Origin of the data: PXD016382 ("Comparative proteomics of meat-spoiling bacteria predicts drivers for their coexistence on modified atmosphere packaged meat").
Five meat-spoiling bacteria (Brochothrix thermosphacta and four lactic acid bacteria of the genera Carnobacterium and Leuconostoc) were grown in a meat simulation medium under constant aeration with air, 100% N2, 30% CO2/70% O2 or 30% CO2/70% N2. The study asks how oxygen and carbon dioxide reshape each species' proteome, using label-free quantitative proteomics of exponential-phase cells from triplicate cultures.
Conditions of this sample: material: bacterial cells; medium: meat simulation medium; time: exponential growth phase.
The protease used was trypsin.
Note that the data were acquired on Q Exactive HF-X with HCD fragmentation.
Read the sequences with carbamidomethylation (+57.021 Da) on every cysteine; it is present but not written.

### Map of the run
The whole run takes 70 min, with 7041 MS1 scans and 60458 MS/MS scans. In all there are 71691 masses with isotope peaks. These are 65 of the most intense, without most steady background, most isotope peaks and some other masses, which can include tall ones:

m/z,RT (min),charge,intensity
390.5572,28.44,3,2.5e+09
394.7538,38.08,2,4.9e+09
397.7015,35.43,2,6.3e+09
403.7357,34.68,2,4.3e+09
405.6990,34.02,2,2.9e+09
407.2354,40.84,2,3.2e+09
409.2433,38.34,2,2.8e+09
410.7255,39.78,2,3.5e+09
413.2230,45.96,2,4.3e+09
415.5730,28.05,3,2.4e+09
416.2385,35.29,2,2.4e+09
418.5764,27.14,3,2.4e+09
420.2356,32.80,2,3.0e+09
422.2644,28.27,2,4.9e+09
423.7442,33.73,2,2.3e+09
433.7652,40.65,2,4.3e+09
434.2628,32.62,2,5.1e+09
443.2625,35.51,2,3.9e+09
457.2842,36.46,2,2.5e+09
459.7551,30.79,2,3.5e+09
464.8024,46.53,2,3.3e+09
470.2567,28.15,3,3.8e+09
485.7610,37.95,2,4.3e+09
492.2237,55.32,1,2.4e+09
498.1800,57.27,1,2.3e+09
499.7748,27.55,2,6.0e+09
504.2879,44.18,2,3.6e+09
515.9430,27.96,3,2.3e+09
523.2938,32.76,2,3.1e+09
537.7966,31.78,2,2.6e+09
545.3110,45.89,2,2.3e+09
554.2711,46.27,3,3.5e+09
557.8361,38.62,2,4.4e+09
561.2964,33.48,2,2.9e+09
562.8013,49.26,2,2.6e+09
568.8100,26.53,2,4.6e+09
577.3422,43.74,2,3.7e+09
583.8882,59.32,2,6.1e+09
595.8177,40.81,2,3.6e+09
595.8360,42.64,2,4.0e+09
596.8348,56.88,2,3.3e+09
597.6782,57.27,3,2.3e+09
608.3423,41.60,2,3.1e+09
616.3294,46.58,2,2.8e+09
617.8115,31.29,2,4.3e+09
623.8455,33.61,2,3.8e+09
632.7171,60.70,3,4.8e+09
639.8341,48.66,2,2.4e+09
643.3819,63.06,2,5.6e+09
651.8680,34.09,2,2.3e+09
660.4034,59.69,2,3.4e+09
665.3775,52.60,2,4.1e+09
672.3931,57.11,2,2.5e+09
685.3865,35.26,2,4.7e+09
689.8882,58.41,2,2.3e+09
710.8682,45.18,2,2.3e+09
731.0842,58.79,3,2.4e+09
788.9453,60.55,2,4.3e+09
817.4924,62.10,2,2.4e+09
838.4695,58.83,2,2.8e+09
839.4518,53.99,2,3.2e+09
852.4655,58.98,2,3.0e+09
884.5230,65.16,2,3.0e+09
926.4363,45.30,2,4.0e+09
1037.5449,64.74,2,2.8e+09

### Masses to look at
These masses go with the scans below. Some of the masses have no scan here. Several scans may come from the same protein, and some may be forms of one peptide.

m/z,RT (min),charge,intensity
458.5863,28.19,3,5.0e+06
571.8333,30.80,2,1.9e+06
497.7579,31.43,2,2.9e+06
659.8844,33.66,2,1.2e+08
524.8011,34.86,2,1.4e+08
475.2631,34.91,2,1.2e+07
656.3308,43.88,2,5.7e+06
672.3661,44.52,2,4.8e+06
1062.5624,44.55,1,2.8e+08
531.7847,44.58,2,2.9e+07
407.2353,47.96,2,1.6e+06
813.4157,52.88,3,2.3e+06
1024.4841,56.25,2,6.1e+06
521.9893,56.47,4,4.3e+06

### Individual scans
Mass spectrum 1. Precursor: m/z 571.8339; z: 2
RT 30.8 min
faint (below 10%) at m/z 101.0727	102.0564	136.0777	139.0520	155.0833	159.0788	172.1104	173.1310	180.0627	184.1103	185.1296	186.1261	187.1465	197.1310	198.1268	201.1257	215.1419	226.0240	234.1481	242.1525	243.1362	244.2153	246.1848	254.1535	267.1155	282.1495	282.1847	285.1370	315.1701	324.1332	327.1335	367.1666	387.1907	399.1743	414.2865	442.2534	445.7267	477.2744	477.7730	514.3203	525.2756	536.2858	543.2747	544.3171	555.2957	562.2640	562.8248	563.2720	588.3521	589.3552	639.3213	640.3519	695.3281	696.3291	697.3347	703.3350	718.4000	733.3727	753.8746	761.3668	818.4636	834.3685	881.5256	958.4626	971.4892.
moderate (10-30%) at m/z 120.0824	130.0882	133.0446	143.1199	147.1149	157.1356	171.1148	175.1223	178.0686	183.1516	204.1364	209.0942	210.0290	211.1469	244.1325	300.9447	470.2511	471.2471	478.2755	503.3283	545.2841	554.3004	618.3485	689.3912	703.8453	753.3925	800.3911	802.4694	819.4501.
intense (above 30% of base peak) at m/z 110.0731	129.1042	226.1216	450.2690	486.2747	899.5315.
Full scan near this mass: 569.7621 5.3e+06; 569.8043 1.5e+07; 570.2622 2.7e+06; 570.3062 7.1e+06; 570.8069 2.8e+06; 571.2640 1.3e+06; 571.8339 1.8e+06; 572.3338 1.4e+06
Peptide call: DKPLAN[Deamidated]GTVVK, 0.98
Source protein: Putative LPXTG-motif cell wall anchor domain-containing protein (BTBSAS_50089, A0A2X0SCA9)
Ions assigned:
147.1149  y1
246.1848  y2
503.3283  y5
618.3485  y6
689.3912  y7
899.5315  y9
450.2690  y9 2+
514.3203  y10 2+
244.1325  b2
129.1042  y1-H2O
130.0882  y1-NH3
881.5256  y9-H2O
226.1216  b2-H2O
254.1535  b5-H2O 2+
562.8248  prec-H2O 2+
282.1847  int. PLA

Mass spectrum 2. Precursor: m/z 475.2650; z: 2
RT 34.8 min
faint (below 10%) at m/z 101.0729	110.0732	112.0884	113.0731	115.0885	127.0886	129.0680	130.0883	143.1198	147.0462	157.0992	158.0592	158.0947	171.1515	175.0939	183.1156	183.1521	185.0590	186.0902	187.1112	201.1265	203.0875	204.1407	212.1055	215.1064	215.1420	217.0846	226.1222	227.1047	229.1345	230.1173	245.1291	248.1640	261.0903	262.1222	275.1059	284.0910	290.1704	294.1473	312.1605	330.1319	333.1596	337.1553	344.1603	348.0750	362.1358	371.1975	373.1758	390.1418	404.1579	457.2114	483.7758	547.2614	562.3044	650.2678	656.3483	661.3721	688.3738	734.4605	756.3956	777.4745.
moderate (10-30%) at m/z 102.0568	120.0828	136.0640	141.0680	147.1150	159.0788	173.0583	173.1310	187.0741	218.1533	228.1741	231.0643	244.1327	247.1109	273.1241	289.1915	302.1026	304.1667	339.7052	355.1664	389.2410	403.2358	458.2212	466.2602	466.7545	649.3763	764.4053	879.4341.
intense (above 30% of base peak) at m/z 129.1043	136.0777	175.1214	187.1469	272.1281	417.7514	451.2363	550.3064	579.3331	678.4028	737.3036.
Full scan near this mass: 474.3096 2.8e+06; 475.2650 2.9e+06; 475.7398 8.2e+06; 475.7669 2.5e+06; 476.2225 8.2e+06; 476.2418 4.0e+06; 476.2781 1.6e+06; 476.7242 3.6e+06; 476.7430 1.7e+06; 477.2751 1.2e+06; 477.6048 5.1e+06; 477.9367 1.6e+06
Peptide call: DGVVKFER, 0.99
Source protein: Large ribosomal subunit protein bL27 (rpmA, A0A1D2LZK1)
Ions assigned:
175.1214  y1
304.1667  y2
451.2363  y3
579.3331  y4
290.1704  y4 2+
678.4028  y5
339.7052  y5 2+
777.4745  y6
389.2410  y6 2+
417.7514  y7 2+
173.0583  b2
272.1281  b3
371.1975  b4
158.0947  y1-NH3
562.3044  y4-NH3
661.3721  y5-NH3
244.1327  a3
466.2602  prec-H2O 2+
466.7545  prec-NH3 2+
102.0568  immonium E
112.0884  immonium R-NH3
120.0828  immonium F

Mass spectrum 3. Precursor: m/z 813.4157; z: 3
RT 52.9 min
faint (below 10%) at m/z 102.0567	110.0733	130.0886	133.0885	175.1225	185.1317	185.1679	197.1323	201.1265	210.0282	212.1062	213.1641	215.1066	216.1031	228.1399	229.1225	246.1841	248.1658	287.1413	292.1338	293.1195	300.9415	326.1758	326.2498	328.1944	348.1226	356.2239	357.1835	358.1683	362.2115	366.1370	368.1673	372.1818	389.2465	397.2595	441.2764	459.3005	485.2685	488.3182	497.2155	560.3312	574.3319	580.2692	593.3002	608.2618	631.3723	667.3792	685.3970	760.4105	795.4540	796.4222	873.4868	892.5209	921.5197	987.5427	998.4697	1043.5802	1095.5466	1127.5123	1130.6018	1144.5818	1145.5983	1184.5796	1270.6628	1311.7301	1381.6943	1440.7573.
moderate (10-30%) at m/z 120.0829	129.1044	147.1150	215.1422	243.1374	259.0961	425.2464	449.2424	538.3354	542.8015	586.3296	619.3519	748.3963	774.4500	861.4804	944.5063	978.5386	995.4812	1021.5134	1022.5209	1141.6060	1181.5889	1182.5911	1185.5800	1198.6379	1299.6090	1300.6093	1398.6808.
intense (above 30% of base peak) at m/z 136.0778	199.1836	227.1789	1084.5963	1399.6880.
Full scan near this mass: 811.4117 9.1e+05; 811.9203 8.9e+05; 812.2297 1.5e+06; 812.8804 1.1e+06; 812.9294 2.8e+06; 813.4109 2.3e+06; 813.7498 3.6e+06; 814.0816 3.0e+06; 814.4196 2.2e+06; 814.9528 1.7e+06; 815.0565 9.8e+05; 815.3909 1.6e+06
Peptide call: LEDSYYQVELNPNLEAYHLK, 0.99
Source protein: DUF3290 domain-containing protein (BTBSAS_50090, A0A1D2L4R9)
Ions assigned:
147.1150  y1
397.2595  y3
560.3312  y4
631.3723  y5
760.4105  y6
873.4868  y7
987.5427  y8
1084.5963  y9
542.8015  y9 2+
1198.6379  y10
1311.7301  y11
1440.7573  y12
243.1374  b2
358.1683  b3
608.2618  b5
998.4697  b8
1127.5123  b9
129.1044  y1-H2O
130.0886  y1-NH3
485.2685  y8-H2O 2+
215.1422  a2
580.2692  a5
348.1226  int. DSY-H2O
357.1835  int. QVE
366.1370  int. DSY
102.0567  immonium E
110.0733  immonium H
136.0778  immonium Y
Probable second peptide in the scan: LLVDYCIEGISNTK, 2+, precursor 812.93. Ions: b2 227.1789, y2 248.1658, b3 326.2498, y3 362.2115, b4 441.2764, y4 449.2424, y6 619.3519, y7 748.3963, y8 861.4804, y9 1021.5134, y10 1184.5796, y11 1299.6090, y12 1398.6808

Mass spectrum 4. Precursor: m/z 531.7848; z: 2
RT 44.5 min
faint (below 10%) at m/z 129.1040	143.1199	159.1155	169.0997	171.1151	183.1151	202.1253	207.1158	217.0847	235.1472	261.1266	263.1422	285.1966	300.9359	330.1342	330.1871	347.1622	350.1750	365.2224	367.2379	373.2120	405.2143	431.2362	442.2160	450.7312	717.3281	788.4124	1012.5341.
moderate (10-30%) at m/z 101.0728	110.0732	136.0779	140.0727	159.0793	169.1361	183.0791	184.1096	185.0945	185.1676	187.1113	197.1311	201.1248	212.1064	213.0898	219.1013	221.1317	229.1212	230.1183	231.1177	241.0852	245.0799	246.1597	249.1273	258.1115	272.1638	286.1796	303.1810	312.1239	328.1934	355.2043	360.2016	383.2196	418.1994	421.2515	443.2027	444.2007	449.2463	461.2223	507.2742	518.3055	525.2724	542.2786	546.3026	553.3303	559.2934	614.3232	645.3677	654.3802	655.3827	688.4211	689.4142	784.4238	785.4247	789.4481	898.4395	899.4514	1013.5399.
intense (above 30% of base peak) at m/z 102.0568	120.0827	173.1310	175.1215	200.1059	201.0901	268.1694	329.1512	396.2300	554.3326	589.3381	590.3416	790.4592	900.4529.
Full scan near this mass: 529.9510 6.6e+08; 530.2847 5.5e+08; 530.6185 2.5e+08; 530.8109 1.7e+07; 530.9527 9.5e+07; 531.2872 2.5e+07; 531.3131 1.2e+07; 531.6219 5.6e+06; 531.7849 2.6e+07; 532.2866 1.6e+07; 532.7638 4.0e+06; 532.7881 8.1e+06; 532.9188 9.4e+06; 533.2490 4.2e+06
Peptide call: VSVYPVAQEA, 0.99
Source protein: Large ribosomal subunit protein bL27 (rpmA, A0A1D2LZK1)
Ions assigned:
219.1013  y2
347.1622  y3
418.1994  y4
614.3232  y6
187.1113  b2
286.1796  b3
449.2463  b4
546.3026  b5
645.3677  b6
201.0901  y2-H2O
329.1512  y3-H2O
330.1342  y3-NH3
169.0997  b2-H2O
268.1694  b3-H2O
431.2362  b4-H2O
159.1155  a2
421.2515  a4
518.3055  a5
350.1750  int. SVY
396.2300  int. PVAQ
525.2724  int. PVAQE
101.0728  immonium Q
102.0568  immonium E
136.0779  immonium Y

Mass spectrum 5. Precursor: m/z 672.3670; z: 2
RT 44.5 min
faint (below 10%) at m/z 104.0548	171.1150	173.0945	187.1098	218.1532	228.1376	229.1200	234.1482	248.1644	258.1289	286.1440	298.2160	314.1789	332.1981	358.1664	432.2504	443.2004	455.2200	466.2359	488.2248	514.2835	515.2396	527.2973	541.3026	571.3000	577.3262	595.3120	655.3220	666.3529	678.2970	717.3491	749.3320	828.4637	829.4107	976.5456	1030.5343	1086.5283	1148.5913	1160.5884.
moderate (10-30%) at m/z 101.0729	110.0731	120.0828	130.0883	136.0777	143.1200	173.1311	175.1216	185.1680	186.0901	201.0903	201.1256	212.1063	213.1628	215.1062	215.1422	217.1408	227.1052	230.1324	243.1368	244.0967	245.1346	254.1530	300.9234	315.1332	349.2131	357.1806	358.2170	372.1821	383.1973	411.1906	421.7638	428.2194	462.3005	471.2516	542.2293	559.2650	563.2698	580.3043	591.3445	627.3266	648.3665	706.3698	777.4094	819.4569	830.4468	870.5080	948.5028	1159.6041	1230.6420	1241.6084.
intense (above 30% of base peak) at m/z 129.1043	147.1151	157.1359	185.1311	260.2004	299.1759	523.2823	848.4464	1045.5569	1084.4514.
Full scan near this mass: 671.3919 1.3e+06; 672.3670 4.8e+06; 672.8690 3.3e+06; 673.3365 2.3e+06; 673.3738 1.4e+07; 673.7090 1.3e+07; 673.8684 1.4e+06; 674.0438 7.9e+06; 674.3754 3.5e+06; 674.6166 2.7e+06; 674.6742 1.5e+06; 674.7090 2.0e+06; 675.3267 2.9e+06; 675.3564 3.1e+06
Peptide call: IANPELDELTTK, 0.99
Source protein: Putative LPXTG-motif cell wall anchor domain-containing protein (BTBSAS_50089, A0A2X0SCA9)
Ions assigned:
147.1151  y1
248.1644  y2
349.2131  y3
462.3005  y4
591.3445  y5
706.3698  y6
819.4569  y7
948.5028  y8
1045.5569  y9
523.2823  y9 2+
1159.6041  y10
580.3043  y10 2+
1230.6420  y11
185.1311  b2
299.1759  b3
129.1043  y1-H2O
130.0883  y1-NH3
571.3000  y10-H2O 2+
157.1359  a2
358.1664  int. ELD
455.2200  int. PELD
471.2516  int. LDEL

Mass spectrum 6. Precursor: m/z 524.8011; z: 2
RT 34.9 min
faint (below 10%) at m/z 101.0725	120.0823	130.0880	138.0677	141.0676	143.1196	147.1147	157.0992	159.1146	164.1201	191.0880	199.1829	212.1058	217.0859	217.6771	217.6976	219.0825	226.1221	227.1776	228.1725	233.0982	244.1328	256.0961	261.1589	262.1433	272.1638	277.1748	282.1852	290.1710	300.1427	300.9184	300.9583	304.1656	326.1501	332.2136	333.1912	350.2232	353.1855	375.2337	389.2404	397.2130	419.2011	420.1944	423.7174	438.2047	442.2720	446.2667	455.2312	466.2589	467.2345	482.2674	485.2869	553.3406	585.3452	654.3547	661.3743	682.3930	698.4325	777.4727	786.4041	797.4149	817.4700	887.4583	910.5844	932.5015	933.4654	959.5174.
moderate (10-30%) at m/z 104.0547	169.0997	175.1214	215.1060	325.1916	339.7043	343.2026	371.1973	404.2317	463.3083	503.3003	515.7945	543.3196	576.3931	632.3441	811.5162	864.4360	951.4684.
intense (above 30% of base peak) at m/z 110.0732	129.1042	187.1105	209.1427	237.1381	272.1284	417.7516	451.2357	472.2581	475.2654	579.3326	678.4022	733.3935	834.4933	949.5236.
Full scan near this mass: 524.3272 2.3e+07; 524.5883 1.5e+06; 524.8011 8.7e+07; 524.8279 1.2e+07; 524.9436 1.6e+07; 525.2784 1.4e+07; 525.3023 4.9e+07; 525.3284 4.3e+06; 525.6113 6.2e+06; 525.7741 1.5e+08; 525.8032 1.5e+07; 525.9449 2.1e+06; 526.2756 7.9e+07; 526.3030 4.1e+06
Against scan 2, this peptide measures about 99.07 Da heavier. The peaks in common include that scan's y3, y4, y4 2+, y5, y5 2+, y6, y6 2+ and y7 2+. Shifted by that mass: scan 2's b2 to 272.1284 (b3 here), b3 to 371.1973 (b4 here).
Peptide call: VDGVVKFER, 0.99
Source protein: Large ribosomal subunit protein bL27 (rpmA, A0A1D2LZK1)
Ions assigned:
175.1214  y1
304.1656  y2
451.2357  y3
579.3326  y4
290.1710  y4 2+
678.4022  y5
339.7043  y5 2+
777.4727  y6
389.2404  y6 2+
834.4933  y7
417.7516  y7 2+
949.5236  y8
475.2654  y8 2+
215.1060  b2
272.1284  b3
371.1973  b4
661.3743  y5-NH3
817.4700  y7-NH3
932.5015  y8-NH3
466.2589  y8-H2O 2+
353.1855  b4-H2O
187.1105  a2
244.1328  a3
343.2026  a4
515.7945  prec-H2O 2+
129.1042  int. GV-CO
157.0992  int. GV
228.1725  int. VK
120.0823  immonium F
Probable second peptide in the scan: HVIILPNNK, 2+, precursor 524.33. Ions: y1 147.1147, b2 237.1381, y2 261.1589, b3 350.2232, b4 463.3083, y4 472.2581, b5 576.3931, y5 585.3452, y6 698.4325, y7 811.5162, y8 910.5844

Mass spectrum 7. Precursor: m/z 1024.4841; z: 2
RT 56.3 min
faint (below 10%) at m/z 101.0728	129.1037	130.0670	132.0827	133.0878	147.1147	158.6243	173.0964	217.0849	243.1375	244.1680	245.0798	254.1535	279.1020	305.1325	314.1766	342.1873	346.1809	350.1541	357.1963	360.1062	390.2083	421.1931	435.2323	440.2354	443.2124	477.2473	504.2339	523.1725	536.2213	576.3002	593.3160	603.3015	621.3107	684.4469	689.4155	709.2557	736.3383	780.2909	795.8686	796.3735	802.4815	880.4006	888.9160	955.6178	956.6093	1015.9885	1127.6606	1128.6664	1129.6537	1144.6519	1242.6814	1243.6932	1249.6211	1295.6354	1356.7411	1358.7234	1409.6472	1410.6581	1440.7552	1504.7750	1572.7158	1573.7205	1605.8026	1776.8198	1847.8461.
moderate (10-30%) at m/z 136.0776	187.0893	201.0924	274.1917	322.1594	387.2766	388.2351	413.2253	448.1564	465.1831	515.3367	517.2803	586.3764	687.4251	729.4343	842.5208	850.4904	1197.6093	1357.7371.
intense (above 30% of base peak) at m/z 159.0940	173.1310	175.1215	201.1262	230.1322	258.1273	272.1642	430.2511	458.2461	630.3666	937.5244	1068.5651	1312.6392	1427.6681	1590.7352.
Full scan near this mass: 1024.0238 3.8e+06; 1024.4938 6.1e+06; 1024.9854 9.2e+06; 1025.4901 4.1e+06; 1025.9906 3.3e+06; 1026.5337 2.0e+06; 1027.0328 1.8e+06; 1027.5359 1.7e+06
Peptide call: TVAWYDN[Deamidated]EMSYTAQLVR, 0.99
Source protein: Glyceraldehyde-3-phosphate dehydrogenase (gap, A0A1D2K175)
Ions assigned:
175.1215  y1
274.1917  y2
387.2766  y3
515.3367  y4
586.3764  y5
687.4251  y6
850.4904  y7
937.5244  y8
1068.5651  y9
1197.6093  y10
1312.6392  y11
1427.6681  y12
1590.7352  y13
795.8686  y13 2+
1776.8198  y14
888.9160  y14 2+
1847.8461  y15
201.1262  b2
272.1642  b3
458.2461  b4
621.3107  b5
736.3383  b6
1409.6472  y12-H2O
1572.7158  y13-H2O
880.4006  y14-NH3 2+
254.1535  b3-H2O
440.2354  b4-H2O
603.3015  b5-H2O
173.1310  a2
244.1680  a3
430.2511  a4
593.3160  a5
173.0964  int. TA
217.0849  int. N[Deamidated]E-CO
230.1322  int. AW-CO
245.0798  int. N[Deamidated]E
258.1273  int. AW
279.1020  int. YD
322.1594  int. WY-CO
350.1541  int. WY
357.1963  int. VAW
360.1062  int. DN[Deamidated]E
421.1931  int. AWY
465.1831  int. WYD
523.1725  int. YDN[Deamidated]E
536.2213  int. AWYD
101.0728  immonium Q
136.0776  immonium Y
159.0940  immonium W
796.3735  y13 2+ M+1
1410.6581  y12-H2O M+1
1573.7205  y13-H2O M+1

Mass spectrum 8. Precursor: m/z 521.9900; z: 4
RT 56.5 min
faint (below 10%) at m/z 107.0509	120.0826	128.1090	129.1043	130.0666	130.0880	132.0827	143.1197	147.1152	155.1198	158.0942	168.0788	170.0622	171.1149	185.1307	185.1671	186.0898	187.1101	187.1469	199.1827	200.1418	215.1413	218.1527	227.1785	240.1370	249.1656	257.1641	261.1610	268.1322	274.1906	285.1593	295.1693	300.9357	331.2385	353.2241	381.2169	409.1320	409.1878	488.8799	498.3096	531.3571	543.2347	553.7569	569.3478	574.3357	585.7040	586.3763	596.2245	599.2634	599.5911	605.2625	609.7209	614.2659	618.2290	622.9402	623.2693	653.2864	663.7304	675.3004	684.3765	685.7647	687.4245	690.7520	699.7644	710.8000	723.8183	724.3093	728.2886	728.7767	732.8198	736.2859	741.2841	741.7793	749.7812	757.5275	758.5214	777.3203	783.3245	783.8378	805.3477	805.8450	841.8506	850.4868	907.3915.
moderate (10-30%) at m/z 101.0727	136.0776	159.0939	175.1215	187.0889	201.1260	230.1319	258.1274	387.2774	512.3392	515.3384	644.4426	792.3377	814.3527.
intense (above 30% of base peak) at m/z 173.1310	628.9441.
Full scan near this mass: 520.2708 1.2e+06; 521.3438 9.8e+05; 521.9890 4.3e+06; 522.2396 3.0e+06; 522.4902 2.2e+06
Compared with scan 7, the neutral mass is about 36.98 Da heavier. Shared peaks include that scan's b2, y1, y2, y3, y4, y5, y6 and y7. Moved by the same mass, divided by the ion's charge: that scan's y13 2+ to 814.3527, y14 2+ to 907.3915.
Peptide call: TVAWYDNEMSYTAQLVR plus a calcium ion in place of two protons (+37.947 Da), site not determined, 0.90
Source protein: Glyceraldehyde-3-phosphate dehydrogenase (gap, A0A1D2K175)
Ions assigned:
175.1215  y1
274.1906  y2
387.2774  y3
515.3384  y4
586.3763  y5
687.4245  y6
850.4868  y7
675.3004  y11 2+
732.8198  y12 2+
814.3527  y13 2+
907.3915  y14 2+
201.1260  b2
158.0942  y1-NH3
257.1641  y2-NH3
498.3096  y4-NH3
569.3478  y5-NH3
723.8183  y12-H2O 2+
724.3093  y12-NH3 2+
805.3477  y13-H2O 2+
805.8450  y13-NH3 2+
173.1310  a2
101.0727  immonium Q
136.0776  immonium Y
159.0939  immonium W

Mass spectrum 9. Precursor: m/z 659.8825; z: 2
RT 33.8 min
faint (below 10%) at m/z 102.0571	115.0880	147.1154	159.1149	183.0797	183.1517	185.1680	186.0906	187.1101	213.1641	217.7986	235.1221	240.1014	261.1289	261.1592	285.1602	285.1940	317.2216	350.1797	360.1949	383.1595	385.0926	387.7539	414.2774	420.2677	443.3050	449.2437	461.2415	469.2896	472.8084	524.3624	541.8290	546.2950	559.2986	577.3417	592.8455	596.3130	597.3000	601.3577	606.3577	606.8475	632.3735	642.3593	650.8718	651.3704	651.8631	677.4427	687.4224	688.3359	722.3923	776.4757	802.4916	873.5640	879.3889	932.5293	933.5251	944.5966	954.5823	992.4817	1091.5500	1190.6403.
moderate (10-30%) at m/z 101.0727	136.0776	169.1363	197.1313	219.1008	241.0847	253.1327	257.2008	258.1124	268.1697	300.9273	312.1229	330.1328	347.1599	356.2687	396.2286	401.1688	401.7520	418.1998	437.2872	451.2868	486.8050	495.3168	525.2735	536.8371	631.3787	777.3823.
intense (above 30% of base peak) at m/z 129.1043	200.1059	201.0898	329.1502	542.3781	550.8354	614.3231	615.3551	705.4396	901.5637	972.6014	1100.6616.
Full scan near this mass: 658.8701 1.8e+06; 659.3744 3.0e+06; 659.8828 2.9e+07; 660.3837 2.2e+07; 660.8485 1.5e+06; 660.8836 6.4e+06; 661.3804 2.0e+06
Relative to scan 4, this peptide measures about 256.20 Da heavier. Recurring here: scan 4's y2, y3, y4 and y6. Moved by the same mass: scan 4's b2 to 443.3050 (b4 here), b3 to 542.3781 (b5 here), b4 to 705.4396 (b6 here), b5 to 802.4916 (b7 here), b6 to 901.5637 (b8 here).
Peptide call: KKVSVYPVAQEA, 0.99
Source protein: Large ribosomal subunit protein bL27 (rpmA, A0A1D2LZK1)
Ions assigned:
219.1008  y2
347.1599  y3
418.1998  y4
614.3231  y6
777.3823  y7
257.2008  b2
356.2687  b3
443.3050  b4
542.3781  b5
705.4396  b6
802.4916  b7
401.7520  b7 2+
901.5637  b8
451.2868  b8 2+
972.6014  b9
486.8050  b9 2+
1100.6616  b10
550.8354  b10 2+
615.3551  b11 2+
201.0898  y2-H2O
329.1502  y3-H2O
330.1328  y3-NH3
401.1688  y4-NH3
596.3130  y6-H2O
597.3000  y6-NH3
524.3624  b5-H2O
687.4224  b6-H2O
954.5823  b9-H2O
541.8290  b10-H2O 2+
606.3577  b11-H2O 2+
606.8475  b11-NH3 2+
677.4427  a6
873.5640  a8
650.8718  prec-H2O 2+
651.3704  prec-NH3 2+
159.1149  int. VS-CO
169.1363  int. PV-CO
187.1101  int. VS
197.1313  int. PV
200.1059  int. AQ
240.1014  int. QE-H2O
258.1124  int. QE
261.1289  int. YP
268.1697  int. PVA
360.1949  int. VYP
396.2286  int. PVAQ
414.2774  int. KVSV
449.2437  int. VSVY
525.2735  int. PVAQE
101.0727  immonium Q
102.0571  immonium E
136.0776  immonium Y

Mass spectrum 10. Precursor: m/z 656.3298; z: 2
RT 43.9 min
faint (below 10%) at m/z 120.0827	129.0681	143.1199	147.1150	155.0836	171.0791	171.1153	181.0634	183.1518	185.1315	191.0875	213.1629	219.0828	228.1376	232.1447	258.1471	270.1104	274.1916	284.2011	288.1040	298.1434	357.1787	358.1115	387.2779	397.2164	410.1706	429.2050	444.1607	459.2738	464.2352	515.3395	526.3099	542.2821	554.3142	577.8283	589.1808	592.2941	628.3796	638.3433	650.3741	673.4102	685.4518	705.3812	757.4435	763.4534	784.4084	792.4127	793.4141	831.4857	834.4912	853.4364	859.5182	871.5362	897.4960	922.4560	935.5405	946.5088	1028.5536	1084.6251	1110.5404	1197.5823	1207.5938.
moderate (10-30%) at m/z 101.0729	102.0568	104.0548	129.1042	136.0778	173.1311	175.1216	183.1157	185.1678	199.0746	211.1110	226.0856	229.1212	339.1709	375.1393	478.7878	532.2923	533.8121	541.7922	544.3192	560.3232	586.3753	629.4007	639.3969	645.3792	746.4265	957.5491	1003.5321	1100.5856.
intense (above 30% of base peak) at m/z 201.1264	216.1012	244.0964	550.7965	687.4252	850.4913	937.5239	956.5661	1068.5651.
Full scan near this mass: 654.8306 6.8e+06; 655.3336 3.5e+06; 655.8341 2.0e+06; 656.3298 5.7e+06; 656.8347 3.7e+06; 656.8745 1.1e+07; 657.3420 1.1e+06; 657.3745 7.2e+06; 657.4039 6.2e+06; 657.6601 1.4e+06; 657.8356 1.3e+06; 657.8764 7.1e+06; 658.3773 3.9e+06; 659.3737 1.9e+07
Relative to scan 7, the neutral mass is about 736.31 Da lighter. Shared peaks include scan 7's y2, y3, y4, y5, y6, y7, y8 and y9.
Peptide call: NEMSYTAQLVR, 0.99
Source protein: Glyceraldehyde-3-phosphate dehydrogenase (gap, A0A1D2K175)
Ions assigned:
175.1216  y1
274.1916  y2
387.2779  y3
515.3395  y4
586.3753  y5
687.4252  y6
850.4913  y7
937.5239  y8
1068.5651  y9
244.0964  b2
375.1393  b3
226.0856  b2-H2O
358.1115  b3-NH3
444.1607  b4-H2O
216.1012  a2
101.0729  immonium Q
102.0568  immonium E
104.0548  immonium M
136.0778  immonium Y

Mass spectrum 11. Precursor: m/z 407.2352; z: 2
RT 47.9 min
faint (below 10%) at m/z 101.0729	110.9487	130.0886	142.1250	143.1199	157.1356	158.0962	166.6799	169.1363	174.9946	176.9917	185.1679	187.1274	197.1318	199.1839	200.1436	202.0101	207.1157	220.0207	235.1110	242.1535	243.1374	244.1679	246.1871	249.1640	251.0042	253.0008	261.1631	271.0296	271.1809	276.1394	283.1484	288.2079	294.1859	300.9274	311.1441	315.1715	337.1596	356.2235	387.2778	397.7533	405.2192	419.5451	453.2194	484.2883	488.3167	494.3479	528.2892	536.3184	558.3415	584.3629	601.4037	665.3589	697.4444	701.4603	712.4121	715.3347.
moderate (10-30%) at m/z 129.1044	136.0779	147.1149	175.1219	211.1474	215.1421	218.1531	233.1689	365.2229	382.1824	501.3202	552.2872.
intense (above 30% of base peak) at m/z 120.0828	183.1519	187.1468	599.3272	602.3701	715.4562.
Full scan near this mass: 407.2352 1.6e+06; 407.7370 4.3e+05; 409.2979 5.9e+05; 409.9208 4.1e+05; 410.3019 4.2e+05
Peptide call: TLAYFAK, 0.99
Source protein: Glyceraldehyde-3-phosphate dehydrogenase (gap, A0A1D2K175)
Ions assigned:
147.1149  y1
218.1531  y2
365.2229  y3
528.2892  y4
599.3272  y5
712.4121  y6
215.1421  b2
129.1044  y1-H2O
130.0886  y1-NH3
200.1436  y2-H2O
197.1318  b2-H2O
187.1468  a2
207.1157  int. AY-CO
235.1110  int. AY
283.1484  int. YF-CO
311.1441  int. YF
382.1824  int. AYF
453.2194  int. AYFA
120.0828  immonium F
136.0779  immonium Y

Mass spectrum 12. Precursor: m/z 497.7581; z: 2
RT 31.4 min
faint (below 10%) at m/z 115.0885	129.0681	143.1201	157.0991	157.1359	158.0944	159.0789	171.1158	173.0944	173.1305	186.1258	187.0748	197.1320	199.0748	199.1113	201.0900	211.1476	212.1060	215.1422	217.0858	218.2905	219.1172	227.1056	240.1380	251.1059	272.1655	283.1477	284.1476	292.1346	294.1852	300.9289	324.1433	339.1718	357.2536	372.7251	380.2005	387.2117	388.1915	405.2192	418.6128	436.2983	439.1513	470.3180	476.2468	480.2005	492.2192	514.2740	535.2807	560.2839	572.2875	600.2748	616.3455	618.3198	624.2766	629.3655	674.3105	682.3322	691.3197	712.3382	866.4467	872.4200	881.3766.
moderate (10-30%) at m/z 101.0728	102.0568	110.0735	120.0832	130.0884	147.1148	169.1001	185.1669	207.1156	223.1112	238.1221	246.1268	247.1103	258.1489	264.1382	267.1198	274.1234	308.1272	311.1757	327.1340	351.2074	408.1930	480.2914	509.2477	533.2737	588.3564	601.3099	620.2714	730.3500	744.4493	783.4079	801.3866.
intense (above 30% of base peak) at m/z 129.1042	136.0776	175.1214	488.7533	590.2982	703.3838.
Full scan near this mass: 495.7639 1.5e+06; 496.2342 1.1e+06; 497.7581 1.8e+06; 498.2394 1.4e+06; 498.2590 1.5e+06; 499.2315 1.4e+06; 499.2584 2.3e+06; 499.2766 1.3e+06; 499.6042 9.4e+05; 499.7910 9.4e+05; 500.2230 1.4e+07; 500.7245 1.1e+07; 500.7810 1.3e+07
Peptide call: QYLGGSVDR, 0.99
Source protein: Putative LPXTG-motif cell wall anchor domain-containing protein (BTBSAS_50089, A0A2X0SCA9)
Ions assigned:
175.1214  y1
476.2468  y4
533.2737  y5
590.2982  y6
703.3838  y7
866.4467  y8
292.1346  b2
405.2192  b3
158.0944  y1-NH3
572.2875  y6-H2O
274.1234  b2-H2O
387.2117  b3-H2O
388.1915  b3-NH3
101.0728  a1
264.1382  a2
488.7533  prec-H2O 2+
136.0776  immonium Y

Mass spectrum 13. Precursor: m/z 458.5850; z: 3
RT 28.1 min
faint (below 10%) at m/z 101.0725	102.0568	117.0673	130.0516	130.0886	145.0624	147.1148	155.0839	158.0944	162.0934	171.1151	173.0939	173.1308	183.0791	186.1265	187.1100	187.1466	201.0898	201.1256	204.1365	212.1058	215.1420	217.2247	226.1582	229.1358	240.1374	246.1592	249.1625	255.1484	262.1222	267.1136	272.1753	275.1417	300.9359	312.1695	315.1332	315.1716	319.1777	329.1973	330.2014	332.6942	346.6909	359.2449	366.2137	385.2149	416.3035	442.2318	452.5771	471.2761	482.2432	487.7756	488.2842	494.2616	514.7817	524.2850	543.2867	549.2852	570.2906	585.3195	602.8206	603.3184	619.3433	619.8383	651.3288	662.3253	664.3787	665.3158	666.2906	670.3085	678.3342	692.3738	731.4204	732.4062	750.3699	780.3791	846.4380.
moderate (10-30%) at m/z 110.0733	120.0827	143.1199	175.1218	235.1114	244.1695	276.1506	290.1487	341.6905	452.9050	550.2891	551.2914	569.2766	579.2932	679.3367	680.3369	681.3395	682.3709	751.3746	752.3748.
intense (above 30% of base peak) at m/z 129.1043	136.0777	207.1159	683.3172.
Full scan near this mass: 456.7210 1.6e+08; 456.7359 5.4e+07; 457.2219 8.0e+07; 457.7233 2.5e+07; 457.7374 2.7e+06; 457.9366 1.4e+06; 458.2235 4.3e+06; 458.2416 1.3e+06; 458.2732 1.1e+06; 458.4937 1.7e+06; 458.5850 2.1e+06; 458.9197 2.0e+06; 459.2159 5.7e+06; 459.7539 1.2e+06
Peptide call: GRPMHLPNAQPR, 0.90
Source protein: Putative metal-dependent HD phosphohydrolase (BTBSAS_20056, A0A2X0QCG2)
Ions assigned:
175.1218  y1
272.1753  y2
471.2761  y4
585.3195  y5
682.3709  y6
341.6905  y6 2+
442.2318  b4
579.2932  b5
290.1487  b5 2+
692.3738  b6
346.6909  b6 2+
158.0944  y1-NH3
255.1484  y2-NH3
543.2867  b10-NH3 2+
551.2914  a5
664.3787  a6
452.5771  prec-H2O 3+
452.9050  prec-NH3 3+
101.0725  immonium Q
110.0733  immonium H

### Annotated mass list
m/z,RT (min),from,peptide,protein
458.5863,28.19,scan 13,GRPMHLPNAQPR,Putative metal-dependent HD phosphohydrolase (A0A2X0QCG2)
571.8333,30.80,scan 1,DKPLAN[Deamidated]GTVVK,Putative LPXTG-motif cell wall anchor domain-containing protein (A0A2X0SCA9)
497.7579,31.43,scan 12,QYLGGSVDR,Putative LPXTG-motif cell wall anchor domain-containing protein (A0A2X0SCA9)
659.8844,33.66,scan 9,KKVSVYPVAQEA,rpmA
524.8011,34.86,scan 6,VDGVVKFER,rpmA
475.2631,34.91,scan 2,DGVVKFER,rpmA
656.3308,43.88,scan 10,NEMSYTAQLVR,gap
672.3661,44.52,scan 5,IANPELDELTTK,Putative LPXTG-motif cell wall anchor domain-containing protein (A0A2X0SCA9)
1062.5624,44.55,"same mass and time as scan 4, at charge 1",VSVYPVAQEA,rpmA
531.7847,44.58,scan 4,VSVYPVAQEA,rpmA
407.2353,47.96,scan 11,TLAYFAK,gap
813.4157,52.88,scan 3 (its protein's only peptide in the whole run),LEDSYYQVELNPNLEAYHLK,DUF3290 domain-containing protein (A0A1D2L4R9) (rests on one peptide)
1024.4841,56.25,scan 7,TVAWYDN[Deamidated]EMSYTAQLVR,gap
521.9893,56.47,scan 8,TVAWYDNEMSYTAQLVR + a calcium ion in place of two protons (+37.947 Da) (site open),gap

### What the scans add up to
- Scans 1, 5 and 12: 3 peptides of Putative LPXTG-motif cell wall anchor domain-containing protein (BTBSAS_50089, A0A2X0SCA9). These scans cover residues 117-125, 307-317 and 669-680 of its 1123 residues.
- Scans 2, 4, 6 and 9: 4 peptides of Large ribosomal subunit protein bL27 (rpmA, A0A1D2LZK1). These scans cover residues 72-80 and 86-97 of its 97 residues.
- Scans 7, 8, 10 and 11: 3 peptides of Glyceraldehyde-3-phosphate dehydrogenase (gap, A0A1D2K175). These scans cover residues 312-335 of its 338 residues.